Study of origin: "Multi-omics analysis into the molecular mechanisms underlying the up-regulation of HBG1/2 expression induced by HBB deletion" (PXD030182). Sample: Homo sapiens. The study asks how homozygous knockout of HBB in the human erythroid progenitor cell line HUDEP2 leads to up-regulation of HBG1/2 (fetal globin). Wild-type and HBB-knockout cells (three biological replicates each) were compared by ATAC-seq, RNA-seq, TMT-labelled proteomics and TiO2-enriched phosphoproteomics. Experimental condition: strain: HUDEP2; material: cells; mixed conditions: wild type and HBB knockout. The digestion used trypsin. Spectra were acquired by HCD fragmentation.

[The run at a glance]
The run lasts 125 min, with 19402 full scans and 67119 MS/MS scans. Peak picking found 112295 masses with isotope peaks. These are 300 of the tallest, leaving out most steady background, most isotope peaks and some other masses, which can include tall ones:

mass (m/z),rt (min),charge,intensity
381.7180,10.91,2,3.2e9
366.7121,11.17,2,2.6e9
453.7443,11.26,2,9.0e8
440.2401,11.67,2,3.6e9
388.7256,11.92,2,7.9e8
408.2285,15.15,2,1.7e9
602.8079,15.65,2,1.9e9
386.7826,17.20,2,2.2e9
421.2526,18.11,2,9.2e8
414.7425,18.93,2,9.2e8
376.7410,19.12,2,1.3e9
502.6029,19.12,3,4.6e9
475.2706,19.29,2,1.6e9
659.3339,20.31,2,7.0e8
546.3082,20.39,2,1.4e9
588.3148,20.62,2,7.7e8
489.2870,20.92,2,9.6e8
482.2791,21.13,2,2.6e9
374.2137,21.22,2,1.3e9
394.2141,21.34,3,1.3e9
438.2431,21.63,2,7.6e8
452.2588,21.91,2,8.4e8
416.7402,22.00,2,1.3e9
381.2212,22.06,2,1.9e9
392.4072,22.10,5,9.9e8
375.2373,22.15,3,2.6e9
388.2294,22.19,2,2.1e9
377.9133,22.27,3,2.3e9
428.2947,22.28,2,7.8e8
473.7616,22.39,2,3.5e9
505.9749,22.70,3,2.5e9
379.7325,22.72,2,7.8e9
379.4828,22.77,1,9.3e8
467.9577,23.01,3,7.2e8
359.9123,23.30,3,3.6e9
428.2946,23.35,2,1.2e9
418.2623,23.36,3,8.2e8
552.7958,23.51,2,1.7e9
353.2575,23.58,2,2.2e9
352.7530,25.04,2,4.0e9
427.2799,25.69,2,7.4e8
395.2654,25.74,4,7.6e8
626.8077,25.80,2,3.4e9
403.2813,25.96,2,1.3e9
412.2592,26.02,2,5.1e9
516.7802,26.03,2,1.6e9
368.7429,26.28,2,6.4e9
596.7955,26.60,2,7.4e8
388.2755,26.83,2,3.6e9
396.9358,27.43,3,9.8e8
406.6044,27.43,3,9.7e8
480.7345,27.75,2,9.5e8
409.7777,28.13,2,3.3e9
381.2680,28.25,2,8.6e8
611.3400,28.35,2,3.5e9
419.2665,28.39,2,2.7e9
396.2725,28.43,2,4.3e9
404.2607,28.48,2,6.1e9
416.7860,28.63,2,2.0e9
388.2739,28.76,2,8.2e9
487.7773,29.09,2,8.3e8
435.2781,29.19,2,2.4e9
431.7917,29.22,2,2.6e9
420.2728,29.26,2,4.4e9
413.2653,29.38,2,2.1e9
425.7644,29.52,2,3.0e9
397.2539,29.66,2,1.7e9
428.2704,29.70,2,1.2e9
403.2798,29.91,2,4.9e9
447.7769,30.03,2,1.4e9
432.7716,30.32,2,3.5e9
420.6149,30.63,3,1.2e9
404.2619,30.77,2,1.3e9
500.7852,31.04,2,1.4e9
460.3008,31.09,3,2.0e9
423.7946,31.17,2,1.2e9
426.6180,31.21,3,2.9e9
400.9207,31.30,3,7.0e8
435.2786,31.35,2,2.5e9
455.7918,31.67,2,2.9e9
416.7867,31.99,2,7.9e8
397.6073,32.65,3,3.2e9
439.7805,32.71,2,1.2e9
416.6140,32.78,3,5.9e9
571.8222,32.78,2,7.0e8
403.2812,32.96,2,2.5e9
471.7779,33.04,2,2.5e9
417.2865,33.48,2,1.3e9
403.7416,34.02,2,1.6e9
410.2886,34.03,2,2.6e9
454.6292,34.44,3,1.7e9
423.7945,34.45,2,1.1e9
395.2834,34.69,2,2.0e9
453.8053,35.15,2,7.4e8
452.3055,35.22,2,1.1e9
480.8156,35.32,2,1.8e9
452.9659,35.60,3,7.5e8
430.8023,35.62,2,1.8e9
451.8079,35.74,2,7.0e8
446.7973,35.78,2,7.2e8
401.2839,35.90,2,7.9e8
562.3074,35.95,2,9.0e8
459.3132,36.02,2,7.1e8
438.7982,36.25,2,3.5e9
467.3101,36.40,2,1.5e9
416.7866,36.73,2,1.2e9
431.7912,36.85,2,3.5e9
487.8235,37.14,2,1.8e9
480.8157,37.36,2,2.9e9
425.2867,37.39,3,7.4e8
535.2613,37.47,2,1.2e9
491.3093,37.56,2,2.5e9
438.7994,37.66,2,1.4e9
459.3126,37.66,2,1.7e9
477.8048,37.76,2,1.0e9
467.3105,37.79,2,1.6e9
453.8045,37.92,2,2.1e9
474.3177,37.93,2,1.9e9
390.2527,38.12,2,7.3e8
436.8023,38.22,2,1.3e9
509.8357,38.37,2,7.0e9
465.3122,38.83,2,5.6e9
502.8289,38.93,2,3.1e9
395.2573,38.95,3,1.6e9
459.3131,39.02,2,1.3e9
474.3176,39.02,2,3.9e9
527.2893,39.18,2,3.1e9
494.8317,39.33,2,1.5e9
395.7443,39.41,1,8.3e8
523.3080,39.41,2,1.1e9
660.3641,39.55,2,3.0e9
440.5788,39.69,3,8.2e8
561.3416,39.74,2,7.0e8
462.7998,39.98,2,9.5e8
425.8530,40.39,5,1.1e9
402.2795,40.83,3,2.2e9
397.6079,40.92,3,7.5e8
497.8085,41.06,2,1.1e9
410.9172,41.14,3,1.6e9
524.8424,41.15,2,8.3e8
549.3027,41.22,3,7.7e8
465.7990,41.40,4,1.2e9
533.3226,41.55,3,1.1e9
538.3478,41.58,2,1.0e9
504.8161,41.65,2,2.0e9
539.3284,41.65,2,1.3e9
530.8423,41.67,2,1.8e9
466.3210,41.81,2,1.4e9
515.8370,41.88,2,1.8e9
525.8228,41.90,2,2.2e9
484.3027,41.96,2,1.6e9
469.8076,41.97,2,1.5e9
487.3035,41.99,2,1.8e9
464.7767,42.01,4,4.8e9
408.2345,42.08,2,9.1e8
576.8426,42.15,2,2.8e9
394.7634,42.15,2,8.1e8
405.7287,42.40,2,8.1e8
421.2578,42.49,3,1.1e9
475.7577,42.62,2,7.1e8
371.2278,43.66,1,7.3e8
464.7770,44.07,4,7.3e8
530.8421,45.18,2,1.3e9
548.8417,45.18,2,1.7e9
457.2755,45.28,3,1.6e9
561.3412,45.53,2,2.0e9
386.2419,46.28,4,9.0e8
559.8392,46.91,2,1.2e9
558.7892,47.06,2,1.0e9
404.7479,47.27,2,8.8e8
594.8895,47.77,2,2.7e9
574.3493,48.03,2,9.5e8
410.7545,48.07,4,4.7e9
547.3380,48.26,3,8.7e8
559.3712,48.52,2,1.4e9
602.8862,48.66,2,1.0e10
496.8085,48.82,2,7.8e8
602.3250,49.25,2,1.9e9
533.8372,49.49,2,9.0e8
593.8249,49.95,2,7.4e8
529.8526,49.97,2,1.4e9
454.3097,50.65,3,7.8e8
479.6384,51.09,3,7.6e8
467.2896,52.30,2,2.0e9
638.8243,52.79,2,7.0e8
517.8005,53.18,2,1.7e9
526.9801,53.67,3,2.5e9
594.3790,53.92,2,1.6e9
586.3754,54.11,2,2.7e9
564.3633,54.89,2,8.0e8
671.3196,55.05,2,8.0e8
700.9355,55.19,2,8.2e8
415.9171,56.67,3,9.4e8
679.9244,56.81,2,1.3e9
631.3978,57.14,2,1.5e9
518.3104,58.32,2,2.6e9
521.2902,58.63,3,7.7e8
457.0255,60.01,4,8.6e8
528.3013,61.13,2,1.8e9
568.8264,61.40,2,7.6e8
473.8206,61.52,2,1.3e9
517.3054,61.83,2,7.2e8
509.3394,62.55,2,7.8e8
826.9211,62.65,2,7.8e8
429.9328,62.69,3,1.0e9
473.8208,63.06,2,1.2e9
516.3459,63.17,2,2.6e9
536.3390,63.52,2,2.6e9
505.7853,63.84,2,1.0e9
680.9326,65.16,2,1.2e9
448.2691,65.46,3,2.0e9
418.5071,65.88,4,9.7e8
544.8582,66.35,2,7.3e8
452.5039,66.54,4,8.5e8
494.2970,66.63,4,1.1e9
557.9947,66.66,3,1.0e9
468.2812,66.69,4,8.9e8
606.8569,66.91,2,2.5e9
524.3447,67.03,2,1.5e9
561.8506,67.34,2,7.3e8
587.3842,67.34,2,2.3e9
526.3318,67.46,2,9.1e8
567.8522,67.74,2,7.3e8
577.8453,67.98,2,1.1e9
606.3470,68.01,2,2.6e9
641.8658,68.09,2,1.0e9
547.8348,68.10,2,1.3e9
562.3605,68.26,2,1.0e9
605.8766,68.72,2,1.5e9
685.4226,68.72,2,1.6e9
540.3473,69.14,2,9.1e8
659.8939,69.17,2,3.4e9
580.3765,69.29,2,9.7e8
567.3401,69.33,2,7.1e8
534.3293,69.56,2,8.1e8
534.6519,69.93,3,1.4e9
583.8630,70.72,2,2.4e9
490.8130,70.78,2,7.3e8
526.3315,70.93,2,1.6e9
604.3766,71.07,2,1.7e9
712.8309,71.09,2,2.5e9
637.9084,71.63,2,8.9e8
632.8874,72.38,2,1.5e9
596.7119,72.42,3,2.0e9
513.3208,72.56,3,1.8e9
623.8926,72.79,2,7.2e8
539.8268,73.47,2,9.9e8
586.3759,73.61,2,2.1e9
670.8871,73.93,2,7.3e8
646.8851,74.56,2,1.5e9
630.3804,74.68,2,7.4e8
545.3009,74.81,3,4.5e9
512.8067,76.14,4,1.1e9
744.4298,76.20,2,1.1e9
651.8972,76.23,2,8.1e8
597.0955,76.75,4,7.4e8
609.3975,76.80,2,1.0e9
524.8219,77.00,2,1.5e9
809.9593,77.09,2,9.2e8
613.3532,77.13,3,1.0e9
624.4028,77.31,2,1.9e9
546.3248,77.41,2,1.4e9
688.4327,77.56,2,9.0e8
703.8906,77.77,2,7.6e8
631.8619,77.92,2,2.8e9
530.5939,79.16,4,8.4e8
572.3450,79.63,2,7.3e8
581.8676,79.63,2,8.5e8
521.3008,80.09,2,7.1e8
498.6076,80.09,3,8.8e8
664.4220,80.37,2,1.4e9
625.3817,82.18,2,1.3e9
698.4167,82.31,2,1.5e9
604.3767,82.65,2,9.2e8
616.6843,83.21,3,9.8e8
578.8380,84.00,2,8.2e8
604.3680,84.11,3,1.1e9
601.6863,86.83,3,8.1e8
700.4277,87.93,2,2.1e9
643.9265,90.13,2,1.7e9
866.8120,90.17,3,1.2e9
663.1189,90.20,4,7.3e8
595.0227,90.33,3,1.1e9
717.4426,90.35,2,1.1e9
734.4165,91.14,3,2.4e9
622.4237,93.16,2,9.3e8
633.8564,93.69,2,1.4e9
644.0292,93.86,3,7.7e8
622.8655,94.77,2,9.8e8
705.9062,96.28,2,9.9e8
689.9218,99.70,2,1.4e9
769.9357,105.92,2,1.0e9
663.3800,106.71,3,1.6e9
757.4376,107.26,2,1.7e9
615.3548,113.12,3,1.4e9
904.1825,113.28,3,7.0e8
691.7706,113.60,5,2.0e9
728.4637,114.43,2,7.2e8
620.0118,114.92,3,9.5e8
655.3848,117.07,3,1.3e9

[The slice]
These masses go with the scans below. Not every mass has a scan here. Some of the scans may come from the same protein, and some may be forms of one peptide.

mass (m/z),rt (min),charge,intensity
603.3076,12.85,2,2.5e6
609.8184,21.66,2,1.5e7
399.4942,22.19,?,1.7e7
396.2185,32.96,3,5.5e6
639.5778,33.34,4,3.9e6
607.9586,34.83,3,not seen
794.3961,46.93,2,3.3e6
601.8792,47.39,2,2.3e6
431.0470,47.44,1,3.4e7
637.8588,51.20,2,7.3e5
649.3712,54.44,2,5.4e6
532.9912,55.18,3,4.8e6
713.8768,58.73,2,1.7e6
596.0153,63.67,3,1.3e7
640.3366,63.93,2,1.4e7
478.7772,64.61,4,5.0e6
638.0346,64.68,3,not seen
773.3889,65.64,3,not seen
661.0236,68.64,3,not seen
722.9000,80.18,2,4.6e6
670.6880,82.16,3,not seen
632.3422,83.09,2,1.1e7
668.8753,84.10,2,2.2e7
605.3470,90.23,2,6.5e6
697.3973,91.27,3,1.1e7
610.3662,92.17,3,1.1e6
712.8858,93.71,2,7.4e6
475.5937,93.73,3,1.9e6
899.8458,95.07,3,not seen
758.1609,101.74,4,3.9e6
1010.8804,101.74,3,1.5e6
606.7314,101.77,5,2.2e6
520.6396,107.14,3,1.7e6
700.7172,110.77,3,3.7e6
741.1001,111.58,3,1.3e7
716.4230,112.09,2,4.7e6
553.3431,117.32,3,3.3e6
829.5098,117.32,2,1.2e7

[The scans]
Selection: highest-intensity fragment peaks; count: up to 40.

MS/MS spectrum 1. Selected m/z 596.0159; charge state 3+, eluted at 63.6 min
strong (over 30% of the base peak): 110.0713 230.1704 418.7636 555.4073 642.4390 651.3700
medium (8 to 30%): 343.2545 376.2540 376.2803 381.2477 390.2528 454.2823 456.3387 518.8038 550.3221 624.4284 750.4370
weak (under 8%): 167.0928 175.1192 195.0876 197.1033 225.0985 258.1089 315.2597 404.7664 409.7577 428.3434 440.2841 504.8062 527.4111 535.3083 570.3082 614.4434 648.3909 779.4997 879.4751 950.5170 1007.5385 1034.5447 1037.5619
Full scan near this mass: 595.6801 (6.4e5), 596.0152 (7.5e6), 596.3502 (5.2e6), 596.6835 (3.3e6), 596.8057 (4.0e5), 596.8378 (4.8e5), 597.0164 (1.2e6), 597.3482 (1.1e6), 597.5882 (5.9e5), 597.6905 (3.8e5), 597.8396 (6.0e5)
Annotated peaks: 376.2803 y1, 550.3221 y2, 651.3700 y3, 750.4370 y4, 879.4751 y5, 950.5170 y6, 1007.5385 y7, 343.2545 b1, 456.3387 b2, 555.4073 b3, 642.4390 b4, 779.4997 b5, 390.2528 b5++, 418.7636 b6++, 454.2823 b7++, 518.8038 b8++, 624.4284 b4-H2O, 381.2477 b5-H2O++, 409.7577 b6-H2O++, 315.2597 a1, 428.3434 a2, 527.4111 a3, 614.4434 a4, 167.0928 internal HG-CO, 195.0876 internal HG, 197.1033 internal SH-CO, 225.0985 internal SH, 258.1089 internal GAE, 110.0713 H immonium, 230.1704 tag ion
Peptide call: [+229.1629]-LLVSHGAEVTC[+71.0371]K[+229.1629], 90%
Protein: Serine/threonine-protein phosphatase 6 regulatory ankyrin repeat subunit A (ANKRD28, O15084)

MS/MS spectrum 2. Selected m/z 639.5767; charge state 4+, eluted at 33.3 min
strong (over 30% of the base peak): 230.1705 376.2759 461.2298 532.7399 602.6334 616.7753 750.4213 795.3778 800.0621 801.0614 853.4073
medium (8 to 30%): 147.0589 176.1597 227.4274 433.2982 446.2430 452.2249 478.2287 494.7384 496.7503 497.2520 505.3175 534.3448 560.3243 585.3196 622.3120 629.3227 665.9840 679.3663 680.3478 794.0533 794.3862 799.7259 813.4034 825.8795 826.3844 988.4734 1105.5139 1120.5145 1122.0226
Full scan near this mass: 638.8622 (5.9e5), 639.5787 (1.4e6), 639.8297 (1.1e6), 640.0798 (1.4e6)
Annotated peaks: 376.2759 y1, 433.2982 y2, 534.3448 y3, 750.4213 y5, 446.2430 b2, 988.4734 b6, 494.7384 b6++, 616.7753 b8++, 602.6334 b11+++, 585.3196 b3-NH3, 230.1705 tag ion
Peptide call: [+229.1629]-SERPC[+71.0371]DEDK[+229.1629]TDSETGK[+229.1629], 90%
Protein: Zinc finger protein 280C (ZNF280C, Q8ND82)

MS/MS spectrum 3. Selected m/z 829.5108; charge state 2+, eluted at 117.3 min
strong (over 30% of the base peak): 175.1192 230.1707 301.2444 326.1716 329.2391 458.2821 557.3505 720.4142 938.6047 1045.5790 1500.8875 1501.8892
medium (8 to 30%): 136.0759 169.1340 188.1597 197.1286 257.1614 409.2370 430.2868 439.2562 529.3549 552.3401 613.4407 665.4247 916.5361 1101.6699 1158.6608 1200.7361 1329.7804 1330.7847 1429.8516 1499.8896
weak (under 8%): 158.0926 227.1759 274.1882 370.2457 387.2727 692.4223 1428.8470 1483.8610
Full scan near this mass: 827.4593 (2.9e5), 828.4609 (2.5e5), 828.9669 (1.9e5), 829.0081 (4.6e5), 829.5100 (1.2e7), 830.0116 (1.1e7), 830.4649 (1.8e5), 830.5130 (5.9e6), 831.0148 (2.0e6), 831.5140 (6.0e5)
Annotated peaks: 175.1192 y1, 274.1882 y2, 387.2727 y3, 613.4407 y5, 938.6047 y8, 1101.6699 y9, 1200.7361 y10, 1329.7804 y11, 329.2391 b1, 458.2821 b2, 557.3505 b3, 720.4142 b4, 916.5361 b6, 1045.5790 b7, 1158.6608 b8, 158.0926 y1-NH3, 257.1614 y2-NH3, 370.2457 y3-NH3, 301.2444 a1, 430.2868 a2, 529.3549 a3, 692.4223 a4, 169.1340 internal PV-CO, 197.1286 internal PV, 227.1759 internal LL, 326.1716 internal PVE, 439.2562 internal PVEL, 552.3401 internal PVELL, 665.4247 internal PVELLL, 136.0759 Y immonium, 230.1707 tag ion, 1330.7847 y11 13C
Peptide call: [TMT6plex]-VEVYPVELLLVR, 99%
Protein: Ubiquitin carboxyl-terminal hydrolase 11 (USP11, P51784)

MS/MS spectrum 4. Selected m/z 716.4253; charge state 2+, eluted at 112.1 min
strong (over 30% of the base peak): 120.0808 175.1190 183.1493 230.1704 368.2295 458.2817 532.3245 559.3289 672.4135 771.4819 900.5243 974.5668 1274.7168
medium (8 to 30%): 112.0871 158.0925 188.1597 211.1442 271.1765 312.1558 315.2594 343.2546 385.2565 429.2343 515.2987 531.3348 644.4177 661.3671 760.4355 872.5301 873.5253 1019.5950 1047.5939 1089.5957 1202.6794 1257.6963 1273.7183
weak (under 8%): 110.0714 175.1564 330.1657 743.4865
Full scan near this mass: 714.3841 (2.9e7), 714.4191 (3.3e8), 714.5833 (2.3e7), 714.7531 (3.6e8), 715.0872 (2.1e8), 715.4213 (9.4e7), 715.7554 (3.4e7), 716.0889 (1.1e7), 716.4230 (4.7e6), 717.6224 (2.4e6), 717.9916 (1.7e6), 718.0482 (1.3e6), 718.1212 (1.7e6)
Annotated peaks: 175.1190 y1, 385.2565 y3, 532.3245 y4, 661.3671 y5, 760.4355 y6, 873.5253 y7, 974.5668 y8, 1089.5957 y9, 343.2546 b1, 458.2817 b2, 559.3289 b3, 672.4135 b4, 771.4819 b5, 900.5243 b6, 1047.5939 b7, 158.0925 y1-NH3, 271.1765 y2-NH3, 368.2295 y3-NH3, 515.2987 y4-NH3, 315.2594 a1, 531.3348 a3, 644.4177 a4, 743.4865 a5, 872.5301 a6, 1019.5950 a7, 183.1493 internal PI-CO, 211.1442 internal PI, 312.1558 internal DTL-H2O, 330.1657 internal DTL, 429.2343 internal DTLV, 112.0871 R-NH3 immonium, 120.0808 F immonium, 230.1704 tag ion
Peptide call: [TMT6plex]-LDTLVEFPIR, 99%
Protein: Ubiquitin carboxyl-terminal hydrolase 11 (USP11, P51784)

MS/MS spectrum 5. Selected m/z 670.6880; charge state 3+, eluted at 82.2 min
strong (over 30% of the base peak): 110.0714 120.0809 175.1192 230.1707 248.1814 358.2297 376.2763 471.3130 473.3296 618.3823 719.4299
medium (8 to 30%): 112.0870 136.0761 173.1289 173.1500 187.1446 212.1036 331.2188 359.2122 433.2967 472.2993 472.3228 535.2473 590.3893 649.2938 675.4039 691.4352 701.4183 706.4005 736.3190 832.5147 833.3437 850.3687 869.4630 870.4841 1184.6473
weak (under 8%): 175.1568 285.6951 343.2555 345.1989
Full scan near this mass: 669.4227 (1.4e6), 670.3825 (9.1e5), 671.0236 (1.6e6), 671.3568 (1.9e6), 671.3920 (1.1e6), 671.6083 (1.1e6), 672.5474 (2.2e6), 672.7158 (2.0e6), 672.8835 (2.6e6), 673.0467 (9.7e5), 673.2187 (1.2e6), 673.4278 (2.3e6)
Annotated peaks: 175.1192 y1, 535.2473 y5, 649.2938 y6, 736.3190 y7, 850.3687 y8, 358.2297 b1, 471.3130 b2, 618.3823 b3, 719.4299 b4, 832.5147 b5, 833.3437 y8-NH3, 701.4183 b4-H2O, 590.3893 a3, 691.4352 a4, 112.0870 R-NH3 immonium, 120.0809 F immonium, 230.1707 tag ion
Peptide call: [TMT6plex]-QLFTLQTVNSNGTSDR, 99%
Protein: Ubiquitin carboxyl-terminal hydrolase 11 (USP11, P51784)

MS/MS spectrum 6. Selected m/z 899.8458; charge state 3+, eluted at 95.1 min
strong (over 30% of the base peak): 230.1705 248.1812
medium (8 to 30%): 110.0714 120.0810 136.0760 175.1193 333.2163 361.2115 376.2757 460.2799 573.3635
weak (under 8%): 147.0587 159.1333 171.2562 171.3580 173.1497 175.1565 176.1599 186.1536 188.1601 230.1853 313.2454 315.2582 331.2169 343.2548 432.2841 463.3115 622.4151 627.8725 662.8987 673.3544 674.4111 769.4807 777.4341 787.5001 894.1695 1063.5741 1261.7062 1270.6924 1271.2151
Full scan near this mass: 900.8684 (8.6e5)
Annotated peaks: 376.2757 y1, 622.4151 y3, 662.8987 y7++, 777.4341 y9++, 361.2115 b1, 460.2799 b2, 573.3635 b3, 674.4111 b4, 787.5001 b5, 769.4807 b5-H2O, 333.2163 a1, 432.2841 a2, 894.1695 prec-NH3+++, 120.0810 F immonium, 230.1705 tag ion
Peptide call: [TMT6plex]-MVLTLTQQNDESK[TMT6plex]EFVK[TMT6plex], 99%
Protein: Pericentriolar material 1 protein (PCM1, Q15154)

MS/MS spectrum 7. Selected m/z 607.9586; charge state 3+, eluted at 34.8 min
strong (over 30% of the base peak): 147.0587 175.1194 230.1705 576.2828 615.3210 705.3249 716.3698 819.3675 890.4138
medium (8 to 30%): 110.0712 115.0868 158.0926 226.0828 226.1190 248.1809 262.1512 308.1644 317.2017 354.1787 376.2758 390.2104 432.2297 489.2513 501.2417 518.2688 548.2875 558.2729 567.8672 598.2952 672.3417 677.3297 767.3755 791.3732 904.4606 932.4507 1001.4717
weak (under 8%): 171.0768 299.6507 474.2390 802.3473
Annotated peaks: 175.1194 y1, 262.1512 y2, 390.2104 y3, 518.2688 y4, 615.3210 y5, 308.1644 y5++, 716.3698 y6, 890.4138 y7, 317.2017 b1, 432.2297 b2, 489.2513 b3, 576.2828 b4, 705.3249 b5, 819.3675 b6, 932.4507 b7, 158.0926 y1-NH3, 501.2417 y4-NH3, 598.2952 y5-NH3, 299.6507 y5-NH3++, 558.2729 b4-H2O, 802.3473 b6-NH3, 548.2875 a4, 677.3297 a5, 791.3732 a6, 904.4606 a7, 226.1190 internal PQ, 354.1787 internal PQQ, 230.1705 tag ion
Peptide call: [+229.1629]-SDGSENLC[+71.0371]TPQQSR, 90%
Protein: Pericentriolar material 1 protein (PCM1, Q15154)

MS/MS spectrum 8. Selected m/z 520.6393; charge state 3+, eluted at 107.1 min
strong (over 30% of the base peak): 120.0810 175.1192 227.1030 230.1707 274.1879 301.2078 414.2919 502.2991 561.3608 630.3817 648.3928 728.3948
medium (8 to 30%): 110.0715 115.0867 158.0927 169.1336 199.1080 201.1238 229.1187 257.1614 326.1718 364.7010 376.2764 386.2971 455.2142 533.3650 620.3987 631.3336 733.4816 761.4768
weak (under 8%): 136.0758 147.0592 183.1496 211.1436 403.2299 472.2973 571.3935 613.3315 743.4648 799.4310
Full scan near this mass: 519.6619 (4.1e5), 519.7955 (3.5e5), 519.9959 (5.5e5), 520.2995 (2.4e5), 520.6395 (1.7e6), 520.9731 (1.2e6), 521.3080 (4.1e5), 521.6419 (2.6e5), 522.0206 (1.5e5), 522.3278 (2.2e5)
Annotated peaks: 175.1192 y1, 274.1879 y2, 403.2299 y3, 502.2991 y4, 728.3948 y6, 364.7010 y6++, 799.4310 y7, 301.2078 b1, 414.2919 b2, 561.3608 b3, 648.3928 b4, 761.4768 b5, 158.0927 y1-NH3, 257.1614 y2-NH3, 613.3315 y5-H2O, 630.3817 b4-H2O, 743.4648 b5-H2O, 386.2971 a2, 533.3650 a3, 620.3987 a4, 733.4816 a5, 199.1080 internal PE-CO, 201.1238 internal SL, 227.1030 internal PE, 229.1187 internal EV, 326.1718 internal PEV, 455.2142 internal PEVE, 120.0810 F immonium, 230.1707 tag ion
Peptide call: [TMT6plex]-ALFSLAPEVEVR, 99%
Protein: GTP-binding protein 8 (GTPBP8, Q8N3Z3)

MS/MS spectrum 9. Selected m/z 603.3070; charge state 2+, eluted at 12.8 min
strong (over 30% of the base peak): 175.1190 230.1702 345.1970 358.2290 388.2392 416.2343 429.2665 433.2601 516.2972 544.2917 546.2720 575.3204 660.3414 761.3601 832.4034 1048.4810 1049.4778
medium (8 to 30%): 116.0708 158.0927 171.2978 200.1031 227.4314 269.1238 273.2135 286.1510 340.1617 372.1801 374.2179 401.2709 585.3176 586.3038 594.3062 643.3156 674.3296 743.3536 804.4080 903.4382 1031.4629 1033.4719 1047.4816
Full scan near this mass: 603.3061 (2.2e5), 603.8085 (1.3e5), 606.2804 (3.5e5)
Annotated peaks: 175.1190 y1, 660.3414 y6, 546.2720 b4, 674.3296 b5, 761.3601 b6, 832.4034 b7, 903.4382 b8, 158.0927 y1-NH3, 286.1510 y2-NH3, 643.3156 y6-NH3, 743.3536 b6-H2O, 804.4080 a7, 594.3062 prec-H2O++, 230.1702 tag ion
Peptide call: [TMT6plex]-GSGDQSAAQR, 99%
Protein: E3 ubiquitin-protein ligase RLIM (RLIM, Q9NVW2)

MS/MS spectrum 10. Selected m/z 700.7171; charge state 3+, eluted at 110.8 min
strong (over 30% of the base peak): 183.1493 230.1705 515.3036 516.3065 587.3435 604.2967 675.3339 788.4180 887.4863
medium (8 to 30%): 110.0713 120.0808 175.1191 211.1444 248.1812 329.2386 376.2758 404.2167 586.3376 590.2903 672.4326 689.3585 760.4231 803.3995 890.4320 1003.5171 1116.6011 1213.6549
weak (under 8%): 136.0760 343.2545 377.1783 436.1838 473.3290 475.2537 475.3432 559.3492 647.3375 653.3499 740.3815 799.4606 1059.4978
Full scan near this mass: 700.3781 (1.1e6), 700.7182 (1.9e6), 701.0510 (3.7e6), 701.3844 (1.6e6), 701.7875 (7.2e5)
Annotated peaks: 175.1191 y1, 377.1783 y3, 590.2903 y5, 689.3585 y6, 803.3995 y7, 890.4320 y8, 1003.5171 y9, 1116.6011 y10, 1213.6549 y11, 404.2167 b1, 475.2537 b2, 604.2967 b3, 675.3339 b4, 788.4180 b5, 887.4863 b6, 647.3375 a4, 760.4231 a5, 183.1493 internal PL-CO, 211.1444 internal PL, 230.1705 tag ion
Peptide call: [+229.1629]-C[+71.0371]AEALVPLLSNVNVSDR, 90%
Protein: Serine/threonine-protein phosphatase 6 regulatory ankyrin repeat subunit A (ANKRD28, O15084)

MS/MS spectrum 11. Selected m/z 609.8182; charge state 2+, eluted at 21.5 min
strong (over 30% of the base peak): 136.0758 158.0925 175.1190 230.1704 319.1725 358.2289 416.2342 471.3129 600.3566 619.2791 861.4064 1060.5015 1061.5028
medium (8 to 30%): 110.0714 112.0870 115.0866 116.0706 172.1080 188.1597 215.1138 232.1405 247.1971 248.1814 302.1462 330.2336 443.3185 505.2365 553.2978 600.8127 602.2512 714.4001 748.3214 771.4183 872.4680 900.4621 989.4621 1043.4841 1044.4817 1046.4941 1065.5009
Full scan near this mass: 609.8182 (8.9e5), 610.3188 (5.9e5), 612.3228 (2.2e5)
Annotated peaks: 175.1190 y1, 232.1405 y2, 319.1725 y3, 505.2365 y5, 619.2791 y6, 748.3214 y7, 861.4064 y8, 358.2289 b1, 471.3129 b2, 600.3566 b3, 714.4001 b4, 771.4183 b5, 900.4621 b6, 158.0925 y1-NH3, 215.1138 y2-NH3, 302.1462 y3-NH3, 602.2512 y6-NH3, 330.2336 a1, 443.3185 a2, 872.4680 a6, 600.8127 prec-H2O++, 112.0870 R-NH3 immonium, 230.1704 tag ion
Peptide call: [TMT6plex]-QIENGESGR, 99%
Protein: Ubiquitin carboxyl-terminal hydrolase 11 (USP11, P51784)

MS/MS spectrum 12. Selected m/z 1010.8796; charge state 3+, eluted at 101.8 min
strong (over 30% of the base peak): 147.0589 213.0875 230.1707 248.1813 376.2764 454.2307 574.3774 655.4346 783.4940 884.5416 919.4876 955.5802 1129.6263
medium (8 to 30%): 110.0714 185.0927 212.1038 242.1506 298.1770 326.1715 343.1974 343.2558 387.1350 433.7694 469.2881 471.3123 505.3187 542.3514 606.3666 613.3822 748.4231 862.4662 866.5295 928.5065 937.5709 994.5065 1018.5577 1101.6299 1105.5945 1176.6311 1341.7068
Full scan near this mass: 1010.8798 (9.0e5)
Annotated peaks: 376.2764 y1, 574.3774 y3, 748.4231 y4, 862.4662 y5, 919.4876 y6, 1018.5577 y7, 1105.5945 y8, 1176.6311 y9, 343.2558 b1, 471.3123 b2, 542.3514 b3, 655.4346 b4, 783.4940 b5, 884.5416 b6, 955.5802 b7, 1129.6263 b8, 1341.7068 b10, 866.5295 b6-H2O, 937.5709 b7-H2O, 1101.6299 a8, 185.0927 internal PD-CO, 213.0875 internal PD, 242.1506 internal LQ, 326.1715 internal PDL, 343.1974 internal LQT, 387.1350 internal C[+71.0371]PD, 454.2307 internal PDLQ, 230.1707 tag ion
Peptide call: [+229.1629]-IQALQTAC[+71.0371]PDLQLSAASVGNC[+71.0371]PTK[+229.1629] isolated at M+1, 90%
Protein: Pericentriolar material 1 protein (PCM1, Q15154)

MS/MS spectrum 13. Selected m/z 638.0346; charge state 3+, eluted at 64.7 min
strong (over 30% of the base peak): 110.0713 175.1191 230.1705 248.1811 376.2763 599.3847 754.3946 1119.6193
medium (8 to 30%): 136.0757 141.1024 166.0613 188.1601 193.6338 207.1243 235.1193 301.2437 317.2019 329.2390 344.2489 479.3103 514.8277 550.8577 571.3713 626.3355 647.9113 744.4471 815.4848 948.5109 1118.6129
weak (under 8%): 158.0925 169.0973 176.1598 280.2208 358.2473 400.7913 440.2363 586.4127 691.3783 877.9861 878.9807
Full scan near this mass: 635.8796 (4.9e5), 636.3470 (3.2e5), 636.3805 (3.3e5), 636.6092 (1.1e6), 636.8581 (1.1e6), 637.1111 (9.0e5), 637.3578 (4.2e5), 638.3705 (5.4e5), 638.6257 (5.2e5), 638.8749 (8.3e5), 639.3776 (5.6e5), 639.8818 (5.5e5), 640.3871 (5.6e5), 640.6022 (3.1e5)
Annotated peaks: 175.1191 y1, 440.2363 y3, 358.2473 b2++, 479.3103 b4++, 514.8277 b5++, 571.3713 b6++, 158.0925 y1-NH3, 110.0713 H immonium, 230.1705 tag ion
Peptide call: [TMT6plex]-K[TMT6plex]QLEALMAEHQR, 99%
Protein: Pericentriolar material 1 protein (PCM1, Q15154)

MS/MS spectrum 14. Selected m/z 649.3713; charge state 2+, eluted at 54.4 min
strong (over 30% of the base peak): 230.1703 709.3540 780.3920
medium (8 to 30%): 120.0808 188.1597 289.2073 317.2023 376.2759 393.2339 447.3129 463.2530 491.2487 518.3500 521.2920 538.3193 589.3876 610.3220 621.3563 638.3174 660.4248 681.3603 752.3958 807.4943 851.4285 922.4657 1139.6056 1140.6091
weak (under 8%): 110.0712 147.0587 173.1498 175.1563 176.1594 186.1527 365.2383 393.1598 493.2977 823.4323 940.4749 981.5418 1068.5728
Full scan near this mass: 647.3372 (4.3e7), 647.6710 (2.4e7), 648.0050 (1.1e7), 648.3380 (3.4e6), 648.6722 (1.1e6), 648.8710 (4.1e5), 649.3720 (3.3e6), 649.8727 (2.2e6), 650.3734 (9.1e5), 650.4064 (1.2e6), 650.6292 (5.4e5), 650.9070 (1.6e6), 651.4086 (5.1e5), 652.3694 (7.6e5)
Annotated peaks: 376.2759 y1, 447.3129 y2, 518.3500 y3, 589.3876 y4, 660.4248 y5, 807.4943 y6, 981.5418 y7, 317.2023 b1, 491.2487 b2, 638.3174 b3, 709.3540 b4, 780.3920 b5, 851.4285 b6, 922.4657 b7, 289.2073 a1, 463.2530 a2, 610.3220 a3, 681.3603 a4, 752.3958 a5, 823.4323 a6, 393.1598 internal C[+71.0371]FA, 120.0808 F immonium, 230.1703 tag ion
Peptide call: [+229.1629]-SC[+71.0371]FAAAAK[+229.1629], 90%
Protein: NADH dehydrogenase [ubiquinone] 1 alpha subcomplex assembly factor 8 (NDUFAF8, A1L188)

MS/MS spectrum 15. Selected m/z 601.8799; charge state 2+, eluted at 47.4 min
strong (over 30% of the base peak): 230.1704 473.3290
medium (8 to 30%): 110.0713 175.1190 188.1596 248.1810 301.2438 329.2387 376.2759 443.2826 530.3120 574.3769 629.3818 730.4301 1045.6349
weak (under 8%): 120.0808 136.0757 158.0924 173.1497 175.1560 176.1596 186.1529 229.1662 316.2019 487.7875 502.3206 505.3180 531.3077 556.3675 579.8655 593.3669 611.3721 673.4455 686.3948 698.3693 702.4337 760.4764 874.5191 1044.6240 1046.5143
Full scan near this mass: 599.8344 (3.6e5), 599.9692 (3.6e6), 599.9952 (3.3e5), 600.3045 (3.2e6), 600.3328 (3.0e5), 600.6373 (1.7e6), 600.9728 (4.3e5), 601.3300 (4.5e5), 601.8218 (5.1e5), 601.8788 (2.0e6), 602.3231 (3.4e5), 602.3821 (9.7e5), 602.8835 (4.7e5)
Annotated peaks: 376.2759 y1, 473.3290 y2, 574.3769 y3, 673.4455 y4, 760.4764 y5, 874.5191 y6, 329.2387 b1, 443.2826 b2, 530.3120 b3, 629.3818 b4, 730.4301 b5, 556.3675 y3-H2O, 611.3721 b4-H2O, 301.2438 a1, 502.3206 a3, 702.4337 a5, 593.3669 prec-NH3++, 230.1704 tag ion
Peptide call: [TMT6plex]-VNSVTPK[TMT6plex], 99%
Protein: Zinc finger protein 280C (ZNF280C, Q8ND82)

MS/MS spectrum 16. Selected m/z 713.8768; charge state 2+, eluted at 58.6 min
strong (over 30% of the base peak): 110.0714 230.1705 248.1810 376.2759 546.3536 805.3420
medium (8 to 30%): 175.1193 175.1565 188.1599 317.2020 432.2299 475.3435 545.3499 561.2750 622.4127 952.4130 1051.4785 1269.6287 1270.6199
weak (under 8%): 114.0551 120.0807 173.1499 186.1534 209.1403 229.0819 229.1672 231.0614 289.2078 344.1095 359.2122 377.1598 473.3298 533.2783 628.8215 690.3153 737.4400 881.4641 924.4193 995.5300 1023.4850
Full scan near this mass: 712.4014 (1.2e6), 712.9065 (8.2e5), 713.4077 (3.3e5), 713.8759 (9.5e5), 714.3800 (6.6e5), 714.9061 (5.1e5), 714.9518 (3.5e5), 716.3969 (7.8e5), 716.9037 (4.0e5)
Annotated peaks: 376.2759 y1, 475.3435 y2, 622.4127 y3, 737.4400 y4, 995.5300 y6, 317.2020 b1, 432.2299 b2, 561.2750 b3, 690.3153 b4, 805.3420 b5, 952.4130 b6, 1051.4785 b7, 289.2078 a1, 533.2783 a3, 924.4193 a6, 1023.4850 a7, 120.0807 F immonium, 230.1705 tag ion
Peptide call: [TMT6plex]-SDEEDFVK[TMT6plex], 99%
Protein: Pericentriolar material 1 protein (PCM1, Q15154)

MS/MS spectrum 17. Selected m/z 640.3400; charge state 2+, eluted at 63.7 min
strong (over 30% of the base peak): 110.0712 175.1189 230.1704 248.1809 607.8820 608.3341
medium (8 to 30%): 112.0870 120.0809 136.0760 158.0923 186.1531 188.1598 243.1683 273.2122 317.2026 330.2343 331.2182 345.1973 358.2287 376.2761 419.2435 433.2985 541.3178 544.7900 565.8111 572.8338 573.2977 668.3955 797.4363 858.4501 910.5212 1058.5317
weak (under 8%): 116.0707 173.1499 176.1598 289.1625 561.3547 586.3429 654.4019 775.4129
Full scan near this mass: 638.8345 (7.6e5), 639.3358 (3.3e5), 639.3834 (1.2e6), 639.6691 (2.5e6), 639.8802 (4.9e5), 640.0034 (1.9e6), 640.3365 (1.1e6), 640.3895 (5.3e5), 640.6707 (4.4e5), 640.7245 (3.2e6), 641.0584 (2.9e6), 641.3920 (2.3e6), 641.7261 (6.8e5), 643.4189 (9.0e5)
Annotated peaks: 175.1189 y1, 419.2435 y3, 775.4129 y6, 358.2287 b1, 158.0923 y1-NH3, 858.4501 y7-CH4SO, 668.3955 b4-CH4SO, 797.4363 b5-CH4SO, 910.5212 b6-CH4SO, 330.2343 a1, 112.0870 R-NH3 immonium, 230.1704 tag ion
Peptide call: [TMT6plex]-QM[Oxidation]LNELMR, 98%
Protein: Pericentriolar material 1 protein (PCM1, Q15154)

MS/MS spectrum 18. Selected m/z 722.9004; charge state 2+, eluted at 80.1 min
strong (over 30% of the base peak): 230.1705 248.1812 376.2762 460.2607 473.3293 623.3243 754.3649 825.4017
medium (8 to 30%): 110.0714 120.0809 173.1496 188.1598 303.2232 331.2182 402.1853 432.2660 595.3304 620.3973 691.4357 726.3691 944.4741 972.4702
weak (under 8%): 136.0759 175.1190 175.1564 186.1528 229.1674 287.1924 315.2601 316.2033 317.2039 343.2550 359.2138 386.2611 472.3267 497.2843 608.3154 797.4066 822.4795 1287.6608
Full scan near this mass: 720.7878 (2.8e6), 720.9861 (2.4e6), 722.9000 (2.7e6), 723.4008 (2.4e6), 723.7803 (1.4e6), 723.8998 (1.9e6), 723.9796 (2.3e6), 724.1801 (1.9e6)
Annotated peaks: 376.2762 y1, 473.3293 y2, 620.3973 y3, 691.4357 y4, 822.4795 y5, 331.2182 b1, 460.2607 b2, 623.3243 b3, 754.3649 b4, 825.4017 b5, 972.4702 b6, 303.2232 a1, 432.2660 a2, 595.3304 a3, 726.3691 a4, 797.4066 a5, 944.4741 a6, 120.0809 F immonium, 136.0759 Y immonium, 230.1705 tag ion
Peptide call: [TMT6plex]-TEYMAFPK[TMT6plex], 99%
Protein: Pericentriolar material 1 protein (PCM1, Q15154)

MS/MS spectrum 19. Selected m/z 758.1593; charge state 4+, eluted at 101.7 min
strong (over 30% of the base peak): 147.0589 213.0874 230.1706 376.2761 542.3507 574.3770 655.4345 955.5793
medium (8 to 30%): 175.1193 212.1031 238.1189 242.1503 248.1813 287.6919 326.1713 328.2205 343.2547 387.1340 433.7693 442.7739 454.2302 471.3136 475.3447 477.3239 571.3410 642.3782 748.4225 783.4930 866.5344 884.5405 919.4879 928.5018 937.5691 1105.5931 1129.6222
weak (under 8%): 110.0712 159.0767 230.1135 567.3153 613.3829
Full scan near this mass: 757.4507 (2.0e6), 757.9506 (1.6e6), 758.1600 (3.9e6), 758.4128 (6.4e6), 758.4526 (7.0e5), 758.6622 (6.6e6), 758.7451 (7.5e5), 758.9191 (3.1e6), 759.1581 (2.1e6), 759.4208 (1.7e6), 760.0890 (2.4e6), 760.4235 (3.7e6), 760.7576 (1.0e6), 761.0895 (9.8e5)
Annotated peaks: 376.2761 y1, 477.3239 y2, 574.3770 y3, 287.6919 y3++, 748.4225 y4, 919.4879 y6, 1105.5931 y8, 343.2547 b1, 471.3136 b2, 542.3507 b3, 655.4345 b4, 783.4930 b5, 884.5405 b6, 955.5793 b7, 1129.6222 b8, 866.5344 b6-H2O, 937.5691 b7-H2O, 159.0767 internal SA, 212.1031 internal QT-H2O, 213.0874 internal PD, 230.1135 internal QT, 242.1503 internal LQ, 326.1713 internal PDL, 387.1340 internal C[+71.0371]PD, 454.2302 internal PDLQ, 567.3153 internal PDLQL, 230.1706 tag ion
Peptide call: [+229.1629]-IQALQTAC[+71.0371]PDLQLSAASVGNC[+71.0371]PTK[+229.1629], 90%
Protein: Pericentriolar material 1 protein (PCM1, Q15154)

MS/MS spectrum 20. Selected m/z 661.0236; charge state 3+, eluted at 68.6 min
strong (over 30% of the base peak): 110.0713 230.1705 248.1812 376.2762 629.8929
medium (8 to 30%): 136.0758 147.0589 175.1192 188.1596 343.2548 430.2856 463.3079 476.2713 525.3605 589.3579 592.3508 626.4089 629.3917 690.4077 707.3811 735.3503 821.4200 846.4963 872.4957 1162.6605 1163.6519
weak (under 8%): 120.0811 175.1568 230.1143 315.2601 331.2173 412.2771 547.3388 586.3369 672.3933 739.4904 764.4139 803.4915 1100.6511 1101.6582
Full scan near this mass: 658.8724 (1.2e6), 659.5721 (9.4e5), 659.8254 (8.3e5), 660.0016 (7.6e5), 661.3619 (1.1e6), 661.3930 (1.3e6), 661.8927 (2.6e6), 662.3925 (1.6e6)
Annotated peaks: 376.2762 y1, 463.3079 y2, 592.3508 y3, 707.3811 y4, 821.4200 y5, 476.2713 b2, 589.3579 b3, 690.4077 b4, 803.4915 b5, 412.2771 b2-CH4SO, 525.3605 b3-CH4SO, 626.4089 b4-CH4SO, 672.3933 b4-H2O, 739.4904 b5-CH4SO, 230.1705 tag ion
Peptide call: [TMT6plex]-M[Oxidation]VLTLTQQNDESK[TMT6plex], 90%
Protein: Pericentriolar material 1 protein (PCM1, Q15154)

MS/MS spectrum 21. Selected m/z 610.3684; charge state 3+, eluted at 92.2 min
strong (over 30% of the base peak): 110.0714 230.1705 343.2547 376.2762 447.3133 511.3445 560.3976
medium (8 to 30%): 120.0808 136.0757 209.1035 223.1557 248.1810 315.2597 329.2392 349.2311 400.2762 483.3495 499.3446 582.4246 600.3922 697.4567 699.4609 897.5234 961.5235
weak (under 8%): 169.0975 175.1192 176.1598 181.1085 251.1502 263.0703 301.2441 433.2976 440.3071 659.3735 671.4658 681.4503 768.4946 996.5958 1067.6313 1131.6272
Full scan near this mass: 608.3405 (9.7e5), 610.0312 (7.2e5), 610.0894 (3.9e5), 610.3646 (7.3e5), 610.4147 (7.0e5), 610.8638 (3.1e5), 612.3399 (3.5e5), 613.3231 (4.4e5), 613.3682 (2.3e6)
Annotated peaks: none
Peptide call: unidentified

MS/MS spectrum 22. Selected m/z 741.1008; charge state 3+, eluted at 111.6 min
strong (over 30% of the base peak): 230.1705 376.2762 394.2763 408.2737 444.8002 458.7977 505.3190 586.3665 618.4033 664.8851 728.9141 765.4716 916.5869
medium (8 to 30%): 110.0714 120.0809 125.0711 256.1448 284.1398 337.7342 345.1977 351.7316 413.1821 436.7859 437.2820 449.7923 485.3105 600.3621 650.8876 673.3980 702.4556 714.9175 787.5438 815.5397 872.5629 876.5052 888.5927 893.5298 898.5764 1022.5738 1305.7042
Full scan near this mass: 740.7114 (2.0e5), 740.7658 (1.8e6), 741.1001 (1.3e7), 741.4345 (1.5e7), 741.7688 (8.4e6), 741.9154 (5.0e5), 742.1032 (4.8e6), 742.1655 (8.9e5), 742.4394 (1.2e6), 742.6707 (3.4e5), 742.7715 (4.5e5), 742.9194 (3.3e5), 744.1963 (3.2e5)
Annotated peaks: 376.2762 y1, 505.3190 y2, 618.4033 y3, 765.4716 y4, 893.5298 y5, 1022.5738 y6, 1305.7042 y8, 345.1977 b1, 702.4556 b2, 351.7316 b2++, 815.5397 b3, 408.2737 b3++, 916.5869 b4, 458.7977 b4++, 600.3621 b6++, 664.8851 b7++, 728.9141 b8++, 876.5052 y5-NH3, 898.5764 b4-H2O, 449.7923 b4-H2O++, 787.5438 a3, 888.5927 a4, 256.1448 internal PW-CO, 284.1398 internal PW, 413.1821 internal PWE, 120.0809 F immonium, 230.1705 tag ion
Peptide call: [TMT6plex]-DK[TMT6plex]LTPWEQFLEK[TMT6plex], 99%
Protein: ESF1 homolog (ESF1, Q9H501)

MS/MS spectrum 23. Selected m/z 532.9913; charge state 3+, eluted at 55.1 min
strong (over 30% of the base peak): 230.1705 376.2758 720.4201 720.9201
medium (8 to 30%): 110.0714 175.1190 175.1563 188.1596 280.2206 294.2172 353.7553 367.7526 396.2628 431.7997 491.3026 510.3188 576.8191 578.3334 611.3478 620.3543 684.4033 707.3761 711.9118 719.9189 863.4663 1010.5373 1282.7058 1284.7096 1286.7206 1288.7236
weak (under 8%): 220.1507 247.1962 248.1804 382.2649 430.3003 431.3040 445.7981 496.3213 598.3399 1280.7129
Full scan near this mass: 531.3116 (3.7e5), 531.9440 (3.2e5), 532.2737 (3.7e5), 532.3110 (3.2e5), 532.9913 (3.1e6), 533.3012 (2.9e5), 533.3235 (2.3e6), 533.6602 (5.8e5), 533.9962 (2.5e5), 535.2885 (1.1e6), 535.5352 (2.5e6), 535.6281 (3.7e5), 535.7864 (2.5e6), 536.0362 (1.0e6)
Annotated peaks: 376.2758 y1, 491.3026 y2, 578.3334 y3, 707.3761 y4, 863.4663 y6, 1010.5373 y7, 294.2172 b1++, 367.7526 b2++, 396.2628 b3++, 445.7981 b4++, 510.3188 b5++, 611.3478 b7++, 230.1705 tag ion
Peptide call: [TMT6plex]-K[TMT6plex]FGVESDK[TMT6plex], 99%
Protein: Pericentriolar material 1 protein (PCM1, Q15154)

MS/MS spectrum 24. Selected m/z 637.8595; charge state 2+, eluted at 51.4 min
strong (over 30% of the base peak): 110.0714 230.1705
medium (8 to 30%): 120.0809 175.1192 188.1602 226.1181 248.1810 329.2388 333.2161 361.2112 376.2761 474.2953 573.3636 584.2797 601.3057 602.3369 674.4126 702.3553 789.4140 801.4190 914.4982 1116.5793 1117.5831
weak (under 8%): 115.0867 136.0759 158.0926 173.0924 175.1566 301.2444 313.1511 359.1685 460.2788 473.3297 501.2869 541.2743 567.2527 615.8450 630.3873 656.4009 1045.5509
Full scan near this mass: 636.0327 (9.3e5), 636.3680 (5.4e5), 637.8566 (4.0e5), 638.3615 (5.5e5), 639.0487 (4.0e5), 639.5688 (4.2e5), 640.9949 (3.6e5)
Annotated peaks: none
Peptide call: no peptide assigned

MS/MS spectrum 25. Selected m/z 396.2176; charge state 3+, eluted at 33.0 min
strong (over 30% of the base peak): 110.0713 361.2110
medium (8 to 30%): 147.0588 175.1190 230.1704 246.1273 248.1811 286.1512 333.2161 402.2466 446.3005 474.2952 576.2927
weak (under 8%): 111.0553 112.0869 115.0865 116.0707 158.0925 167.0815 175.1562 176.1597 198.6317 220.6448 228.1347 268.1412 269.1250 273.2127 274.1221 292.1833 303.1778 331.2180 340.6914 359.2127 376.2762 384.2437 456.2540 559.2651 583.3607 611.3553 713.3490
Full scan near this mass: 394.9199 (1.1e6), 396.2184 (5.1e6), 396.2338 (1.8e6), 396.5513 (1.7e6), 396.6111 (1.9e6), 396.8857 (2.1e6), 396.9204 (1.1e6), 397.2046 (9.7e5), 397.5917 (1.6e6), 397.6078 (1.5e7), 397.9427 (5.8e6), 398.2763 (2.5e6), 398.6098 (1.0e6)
Annotated peaks: 175.1190 y1, 303.1778 y2, 402.2466 y3, 576.2927 y4, 713.3490 y5, 361.2110 b1, 474.2952 b2, 611.3553 b3, 158.0925 y1-NH3, 286.1512 y2-NH3, 559.2651 y4-NH3, 333.2161 a1, 446.3005 a2, 583.3607 a3, 228.1347 internal VQ, 246.1273 internal C[+71.0371]V-CO, 274.1221 internal C[+71.0371]V, 110.0713 H immonium, 112.0869 R-NH3 immonium, 230.1704 tag ion
Peptide call: [+229.1629]-MLHC[+71.0371]VQR, 90%
Protein: Inhibitor of growth protein 1 (ING1, Q9UK53)

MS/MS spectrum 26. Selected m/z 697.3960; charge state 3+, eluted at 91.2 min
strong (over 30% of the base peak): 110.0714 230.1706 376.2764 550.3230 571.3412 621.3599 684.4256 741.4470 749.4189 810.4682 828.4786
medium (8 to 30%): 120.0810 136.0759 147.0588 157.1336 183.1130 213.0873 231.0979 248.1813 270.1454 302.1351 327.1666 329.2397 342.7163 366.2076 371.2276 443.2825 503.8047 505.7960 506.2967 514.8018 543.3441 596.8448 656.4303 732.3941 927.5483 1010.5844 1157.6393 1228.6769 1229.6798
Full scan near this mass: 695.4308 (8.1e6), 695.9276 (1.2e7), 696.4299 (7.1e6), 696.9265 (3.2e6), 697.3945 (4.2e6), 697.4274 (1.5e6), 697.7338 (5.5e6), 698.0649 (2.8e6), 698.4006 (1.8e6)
Annotated peaks: 376.2764 y1, 550.3230 y2, 621.3599 y3, 749.4189 y4, 329.2397 b1, 443.2825 b2, 571.3412 b3, 684.4256 b4, 741.4470 b5, 828.4786 b6, 927.5483 b7, 1157.6393 b9, 1228.6769 b10, 732.3941 y4-NH3, 810.4682 b6-H2O, 1010.5844 b8-H2O, 543.3441 a3, 656.4303 a4, 213.0873 internal TE-H2O, 231.0979 internal TE, 302.1351 internal TEA, 230.1706 tag ion, 1229.6798 b10 13C
Peptide call: [+229.1629]-VNQIGSVTEAIQAC[+71.0371]K[+229.1629], 90%
Protein: Gamma-enolase (ENO2, P09104)

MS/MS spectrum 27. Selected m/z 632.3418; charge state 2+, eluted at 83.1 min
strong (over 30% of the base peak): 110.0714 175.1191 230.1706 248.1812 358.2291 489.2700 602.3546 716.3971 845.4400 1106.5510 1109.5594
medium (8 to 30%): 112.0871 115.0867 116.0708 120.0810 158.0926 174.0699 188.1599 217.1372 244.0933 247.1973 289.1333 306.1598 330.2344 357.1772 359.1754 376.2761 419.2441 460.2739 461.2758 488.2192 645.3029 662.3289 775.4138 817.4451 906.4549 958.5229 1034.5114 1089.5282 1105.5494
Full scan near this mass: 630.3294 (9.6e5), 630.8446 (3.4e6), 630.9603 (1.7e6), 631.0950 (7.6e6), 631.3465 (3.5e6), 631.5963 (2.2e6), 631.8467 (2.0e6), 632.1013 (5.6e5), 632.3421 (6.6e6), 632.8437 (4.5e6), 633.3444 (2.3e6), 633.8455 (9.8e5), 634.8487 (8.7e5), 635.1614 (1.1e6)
Against scan 17, this peptide measures about 16.00 Da lighter. Recurring here: scan 17's b1, y1, y3 and y6.
Annotated peaks: 175.1191 y1, 306.1598 y2, 419.2441 y3, 662.3289 y5, 775.4138 y6, 906.4549 y7, 358.2291 b1, 489.2700 b2, 602.3546 b3, 716.3971 b4, 845.4400 b5, 958.5229 b6, 158.0926 y1-NH3, 289.1333 y2-NH3, 645.3029 y5-NH3, 330.2344 a1, 461.2758 a2, 817.4451 a5, 244.0933 internal NE, 357.1772 internal LNE, 359.1754 internal MLN, 488.2192 internal MLNE, 112.0871 R-NH3 immonium, 230.1706 tag ion
Peptide call: [TMT6plex]-QMLNELMR, 99%
Protein: Pericentriolar material 1 protein (PCM1, Q15154)

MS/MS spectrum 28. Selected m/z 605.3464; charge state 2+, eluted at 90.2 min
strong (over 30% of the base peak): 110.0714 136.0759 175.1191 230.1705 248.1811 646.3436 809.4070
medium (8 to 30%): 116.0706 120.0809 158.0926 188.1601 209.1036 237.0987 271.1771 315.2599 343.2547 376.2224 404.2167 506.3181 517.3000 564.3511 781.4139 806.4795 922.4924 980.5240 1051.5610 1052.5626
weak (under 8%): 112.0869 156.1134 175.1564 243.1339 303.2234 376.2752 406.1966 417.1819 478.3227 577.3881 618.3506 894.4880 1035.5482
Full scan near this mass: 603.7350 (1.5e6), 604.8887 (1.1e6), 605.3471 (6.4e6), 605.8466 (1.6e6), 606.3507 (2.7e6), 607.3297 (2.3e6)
Annotated peaks: 175.1191 y1, 564.3511 y4, 806.4795 y6, 404.2167 b1, 517.3000 b2, 646.3436 b3, 809.4070 b4, 922.4924 b5, 158.0926 y1-NH3, 271.1771 y2-NH3, 376.2224 a1, 618.3506 a3, 781.4139 a4, 406.1966 internal LEY, 112.0869 R-NH3 immonium, 136.0759 Y immonium, 230.1705 tag ion
Peptide call: [+229.1629]-C[+71.0371]LEYLLR, 90%
Protein: Serine/threonine-protein phosphatase 6 regulatory ankyrin repeat subunit A (ANKRD28, O15084)

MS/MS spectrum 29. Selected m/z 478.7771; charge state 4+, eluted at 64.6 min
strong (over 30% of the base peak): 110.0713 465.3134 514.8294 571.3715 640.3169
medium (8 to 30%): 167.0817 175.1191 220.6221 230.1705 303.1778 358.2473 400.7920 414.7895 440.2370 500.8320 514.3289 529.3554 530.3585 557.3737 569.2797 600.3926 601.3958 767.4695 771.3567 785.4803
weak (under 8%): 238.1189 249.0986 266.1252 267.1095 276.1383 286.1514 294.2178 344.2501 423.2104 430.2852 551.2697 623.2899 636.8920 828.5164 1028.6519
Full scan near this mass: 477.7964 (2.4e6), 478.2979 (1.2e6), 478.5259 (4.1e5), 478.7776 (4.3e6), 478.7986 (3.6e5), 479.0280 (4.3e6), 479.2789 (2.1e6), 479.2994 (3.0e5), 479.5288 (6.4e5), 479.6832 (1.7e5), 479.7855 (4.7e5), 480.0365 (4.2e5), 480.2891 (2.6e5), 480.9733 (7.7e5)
Same neutral mass as scan 13, in a different charge state and at about the same time. The peaks in common include that scan's b2++, b5++, b6++, y1 and y3.
Annotated peaks: 175.1191 y1, 303.1778 y2, 440.2370 y3, 220.6221 y3++, 569.2797 y4, 640.3169 y5, 771.3567 y6, 294.2178 b1++, 358.2473 b2++, 414.7895 b3++, 1028.6519 b5, 514.8294 b5++, 571.3715 b6++, 636.8920 b7++, 286.1514 y2-NH3, 423.2104 y3-NH3, 551.2697 y4-H2O, 276.1383 y4-H2O++, 623.2899 y5-NH3, 249.0986 internal EH-H2O, 266.1252 internal HQ, 267.1095 internal EH, 110.0713 H immonium, 230.1705 tag ion
Peptide call: [TMT6plex]-K[TMT6plex]QLEALMAEHQR, 99%
Protein: Pericentriolar material 1 protein (PCM1, Q15154)

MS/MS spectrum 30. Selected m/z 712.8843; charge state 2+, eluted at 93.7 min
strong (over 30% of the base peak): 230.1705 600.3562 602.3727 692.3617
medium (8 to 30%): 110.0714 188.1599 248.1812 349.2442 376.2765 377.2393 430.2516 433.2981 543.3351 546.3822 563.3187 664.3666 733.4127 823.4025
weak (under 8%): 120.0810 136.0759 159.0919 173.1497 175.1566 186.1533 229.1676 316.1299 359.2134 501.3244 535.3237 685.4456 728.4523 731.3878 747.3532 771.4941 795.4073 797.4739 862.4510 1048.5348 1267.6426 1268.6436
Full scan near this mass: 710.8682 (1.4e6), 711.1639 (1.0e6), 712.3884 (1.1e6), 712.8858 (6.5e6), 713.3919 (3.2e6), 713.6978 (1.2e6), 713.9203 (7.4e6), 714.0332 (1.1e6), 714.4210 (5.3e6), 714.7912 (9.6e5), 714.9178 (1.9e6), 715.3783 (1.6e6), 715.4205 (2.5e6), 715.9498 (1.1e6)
Annotated peaks: 376.2765 y1, 602.3727 y3, 733.4127 y4, 862.4510 y5, 1048.5348 y6, 377.2393 b1, 563.3187 b2, 692.3617 b3, 823.4025 b4, 349.2442 a1, 535.3237 a2, 664.3666 a3, 795.4073 a4, 316.1299 internal WE, 120.0810 F immonium, 159.0919 W immonium, 230.1705 tag ion
Peptide call: [TMT6plex]-FWEMPEK[TMT6plex], 99%
Protein: ESF1 homolog (ESF1, Q9H501)

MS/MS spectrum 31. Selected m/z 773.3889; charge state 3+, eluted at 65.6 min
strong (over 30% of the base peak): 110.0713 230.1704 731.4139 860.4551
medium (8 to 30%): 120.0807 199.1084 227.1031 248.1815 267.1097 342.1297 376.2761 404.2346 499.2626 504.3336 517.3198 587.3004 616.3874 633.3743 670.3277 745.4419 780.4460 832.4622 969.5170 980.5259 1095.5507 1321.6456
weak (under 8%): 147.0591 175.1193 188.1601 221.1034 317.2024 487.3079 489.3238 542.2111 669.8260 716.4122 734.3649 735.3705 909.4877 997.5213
Annotated peaks: 376.2761 y1, 504.3336 y2, 633.3743 y3, 780.4460 y4, 909.4877 y5, 980.5259 y6, 1095.5507 y7, 1321.6456 y9, 317.2024 b1, 404.2346 b2, 517.3198 b3, 616.3874 b4, 731.4139 b5, 860.4551 b6, 997.5213 b7, 499.2626 b7++, 669.8260 b10++, 487.3079 y2-NH3, 489.3238 a3, 832.4622 a6, 969.5170 a7, 199.1084 internal PE-CO, 227.1031 internal PE, 267.1097 internal EH, 342.1297 internal PED, 542.2111 internal PEDAE, 110.0713 H immonium, 120.0807 F immonium, 230.1704 tag ion, 670.3277 b10++ 13C
Peptide call: [TMT6plex]-SSLVDEHPEDAEFEQK[TMT6plex], 99%
Protein: Pericentriolar material 1 protein (PCM1, Q15154)

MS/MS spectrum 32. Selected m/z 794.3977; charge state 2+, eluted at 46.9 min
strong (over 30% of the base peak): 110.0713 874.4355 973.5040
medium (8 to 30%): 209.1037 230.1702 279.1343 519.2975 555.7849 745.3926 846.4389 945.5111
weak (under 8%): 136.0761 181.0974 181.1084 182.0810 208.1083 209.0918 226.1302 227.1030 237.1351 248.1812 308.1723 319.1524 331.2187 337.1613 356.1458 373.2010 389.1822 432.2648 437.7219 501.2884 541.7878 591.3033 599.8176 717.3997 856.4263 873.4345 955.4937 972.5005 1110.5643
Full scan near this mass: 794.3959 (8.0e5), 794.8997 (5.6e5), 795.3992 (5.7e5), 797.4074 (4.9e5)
Annotated peaks: 182.0810 y1, 279.1343 y2, 331.2187 b1, 432.2648 b2, 519.2975 b3, 745.3926 b5, 874.4355 b6, 973.5040 b7, 1110.5643 b8, 555.7849 b8++, 591.3033 b9++, 389.1822 y3-H2O, 501.2884 b3-H2O, 856.4263 b6-H2O, 955.4937 b7-H2O, 717.3997 a5, 846.4389 a6, 945.5111 a7, 181.1084 internal HA-CO, 209.0918 internal PE-H2O, 209.1037 internal HA, 227.1030 internal PE, 237.1351 internal VH, 308.1723 internal VHA, 337.1613 internal HAQ, 356.1458 internal PEE, 110.0713 H immonium, 136.0761 Y immonium, 230.1702 tag ion
Peptide call: [TMT6plex]-TTSPEEVHAQPY, 99%
Protein: Ubiquitin carboxyl-terminal hydrolase 11 (USP11, P51784)

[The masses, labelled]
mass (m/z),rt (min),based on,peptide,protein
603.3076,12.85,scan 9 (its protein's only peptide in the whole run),[TMT6plex]-GSGDQSAAQR,RLIM (rests on one peptide)
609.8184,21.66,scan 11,[TMT6plex]-QIENGESGR,USP11
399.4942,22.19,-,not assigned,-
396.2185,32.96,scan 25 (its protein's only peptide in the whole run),[+229.1629]-MLHC[+71.0371]VQR,ING1 (rests on one peptide)
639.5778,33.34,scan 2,[+229.1629]-SERPC[+71.0371]DEDK[+229.1629]TDSETGK[+229.1629],ZNF280C
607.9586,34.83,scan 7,[+229.1629]-SDGSENLC[+71.0371]TPQQSR,PCM1
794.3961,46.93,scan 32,[TMT6plex]-TTSPEEVHAQPY,USP11
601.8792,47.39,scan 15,[TMT6plex]-VNSVTPK[TMT6plex],ZNF280C
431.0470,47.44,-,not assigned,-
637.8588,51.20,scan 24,not assigned,-
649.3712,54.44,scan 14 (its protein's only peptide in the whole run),[+229.1629]-SC[+71.0371]FAAAAK[+229.1629],NDUFAF8 (rests on one peptide)
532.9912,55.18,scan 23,[TMT6plex]-K[TMT6plex]FGVESDK[TMT6plex],PCM1
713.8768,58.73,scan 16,[TMT6plex]-SDEEDFVK[TMT6plex],PCM1
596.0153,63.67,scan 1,[+229.1629]-LLVSHGAEVTC[+71.0371]K[+229.1629],ANKRD28
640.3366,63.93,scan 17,[TMT6plex]-QM[Oxidation]LNELMR,PCM1
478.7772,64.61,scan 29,[TMT6plex]-K[TMT6plex]QLEALMAEHQR,PCM1
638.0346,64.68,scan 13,[TMT6plex]-K[TMT6plex]QLEALMAEHQR,PCM1
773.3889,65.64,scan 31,[TMT6plex]-SSLVDEHPEDAEFEQK[TMT6plex],PCM1
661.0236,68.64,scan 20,[TMT6plex]-M[Oxidation]VLTLTQQNDESK[TMT6plex],PCM1
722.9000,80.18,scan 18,[TMT6plex]-TEYMAFPK[TMT6plex],PCM1
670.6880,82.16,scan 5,[TMT6plex]-QLFTLQTVNSNGTSDR,USP11
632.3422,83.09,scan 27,[TMT6plex]-QMLNELMR,PCM1
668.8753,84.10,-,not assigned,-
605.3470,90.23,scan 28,[+229.1629]-C[+71.0371]LEYLLR,ANKRD28
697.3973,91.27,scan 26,[+229.1629]-VNQIGSVTEAIQAC[+71.0371]K[+229.1629],ENO2
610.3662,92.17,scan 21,not assigned,-
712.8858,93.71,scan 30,[TMT6plex]-FWEMPEK[TMT6plex],ESF1
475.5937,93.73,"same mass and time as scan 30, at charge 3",[TMT6plex]-FWEMPEK[TMT6plex],ESF1
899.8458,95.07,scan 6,[TMT6plex]-MVLTLTQQNDESK[TMT6plex]EFVK[TMT6plex],PCM1
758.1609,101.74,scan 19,[+229.1629]-IQALQTAC[+71.0371]PDLQLSAASVGNC[+71.0371]PTK[+229.1629],PCM1
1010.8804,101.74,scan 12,[+229.1629]-IQALQTAC[+71.0371]PDLQLSAASVGNC[+71.0371]PTK[+229.1629] isolated at M+1,PCM1
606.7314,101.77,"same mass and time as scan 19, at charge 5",[+229.1629]-IQALQTAC[+71.0371]PDLQLSAASVGNC[+71.0371]PTK[+229.1629],PCM1
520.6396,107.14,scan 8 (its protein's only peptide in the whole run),[TMT6plex]-ALFSLAPEVEVR,GTPBP8 (rests on one peptide)
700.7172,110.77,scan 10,[+229.1629]-C[+71.0371]AEALVPLLSNVNVSDR,ANKRD28
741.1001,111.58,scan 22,[TMT6plex]-DK[TMT6plex]LTPWEQFLEK[TMT6plex],ESF1
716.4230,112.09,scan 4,[TMT6plex]-LDTLVEFPIR,USP11
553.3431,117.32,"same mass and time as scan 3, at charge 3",[TMT6plex]-VEVYPVELLLVR,USP11
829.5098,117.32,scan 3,[TMT6plex]-VEVYPVELLLVR,USP11

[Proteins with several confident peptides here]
- Scans 1, 10 and 28: 3 peptides of Serine/threonine-protein phosphatase 6 regulatory ankyrin repeat subunit A (ANKRD28, O15084). These scans cover residues 122-138, 191-202 and 487-493 of its 1053 residues.
- Scans 2 and 15: 2 peptides of Zinc finger protein 280C (ZNF280C, Q8ND82). These scans cover residues 181-187 and 274-289 of its 737 residues.
- Scans 3, 4, 5, 11 and 32: 5 peptides of Ubiquitin carboxyl-terminal hydrolase 11 (USP11, P51784). These scans cover residues 84-92, 192-203, 715-742 and 841-850 of its 963 residues.
- Scans 6, 7, 12, 13, 16, 17, 18, 19, 20, 23, 27, 29 and 31: 10 peptides of Pericentriolar material 1 protein (PCM1, Q15154). These scans cover residues 51-58, 643-658, 763-786, 841-852, 869-882, 1077-1084, 1174-1181, 1627-1643 and 1958-1965 of its 2024 residues.
- Scans 22 and 30: 2 peptides of ESF1 homolog (ESF1, Q9H501). These scans cover residues 22-28 and 627-638 of its 851 residues.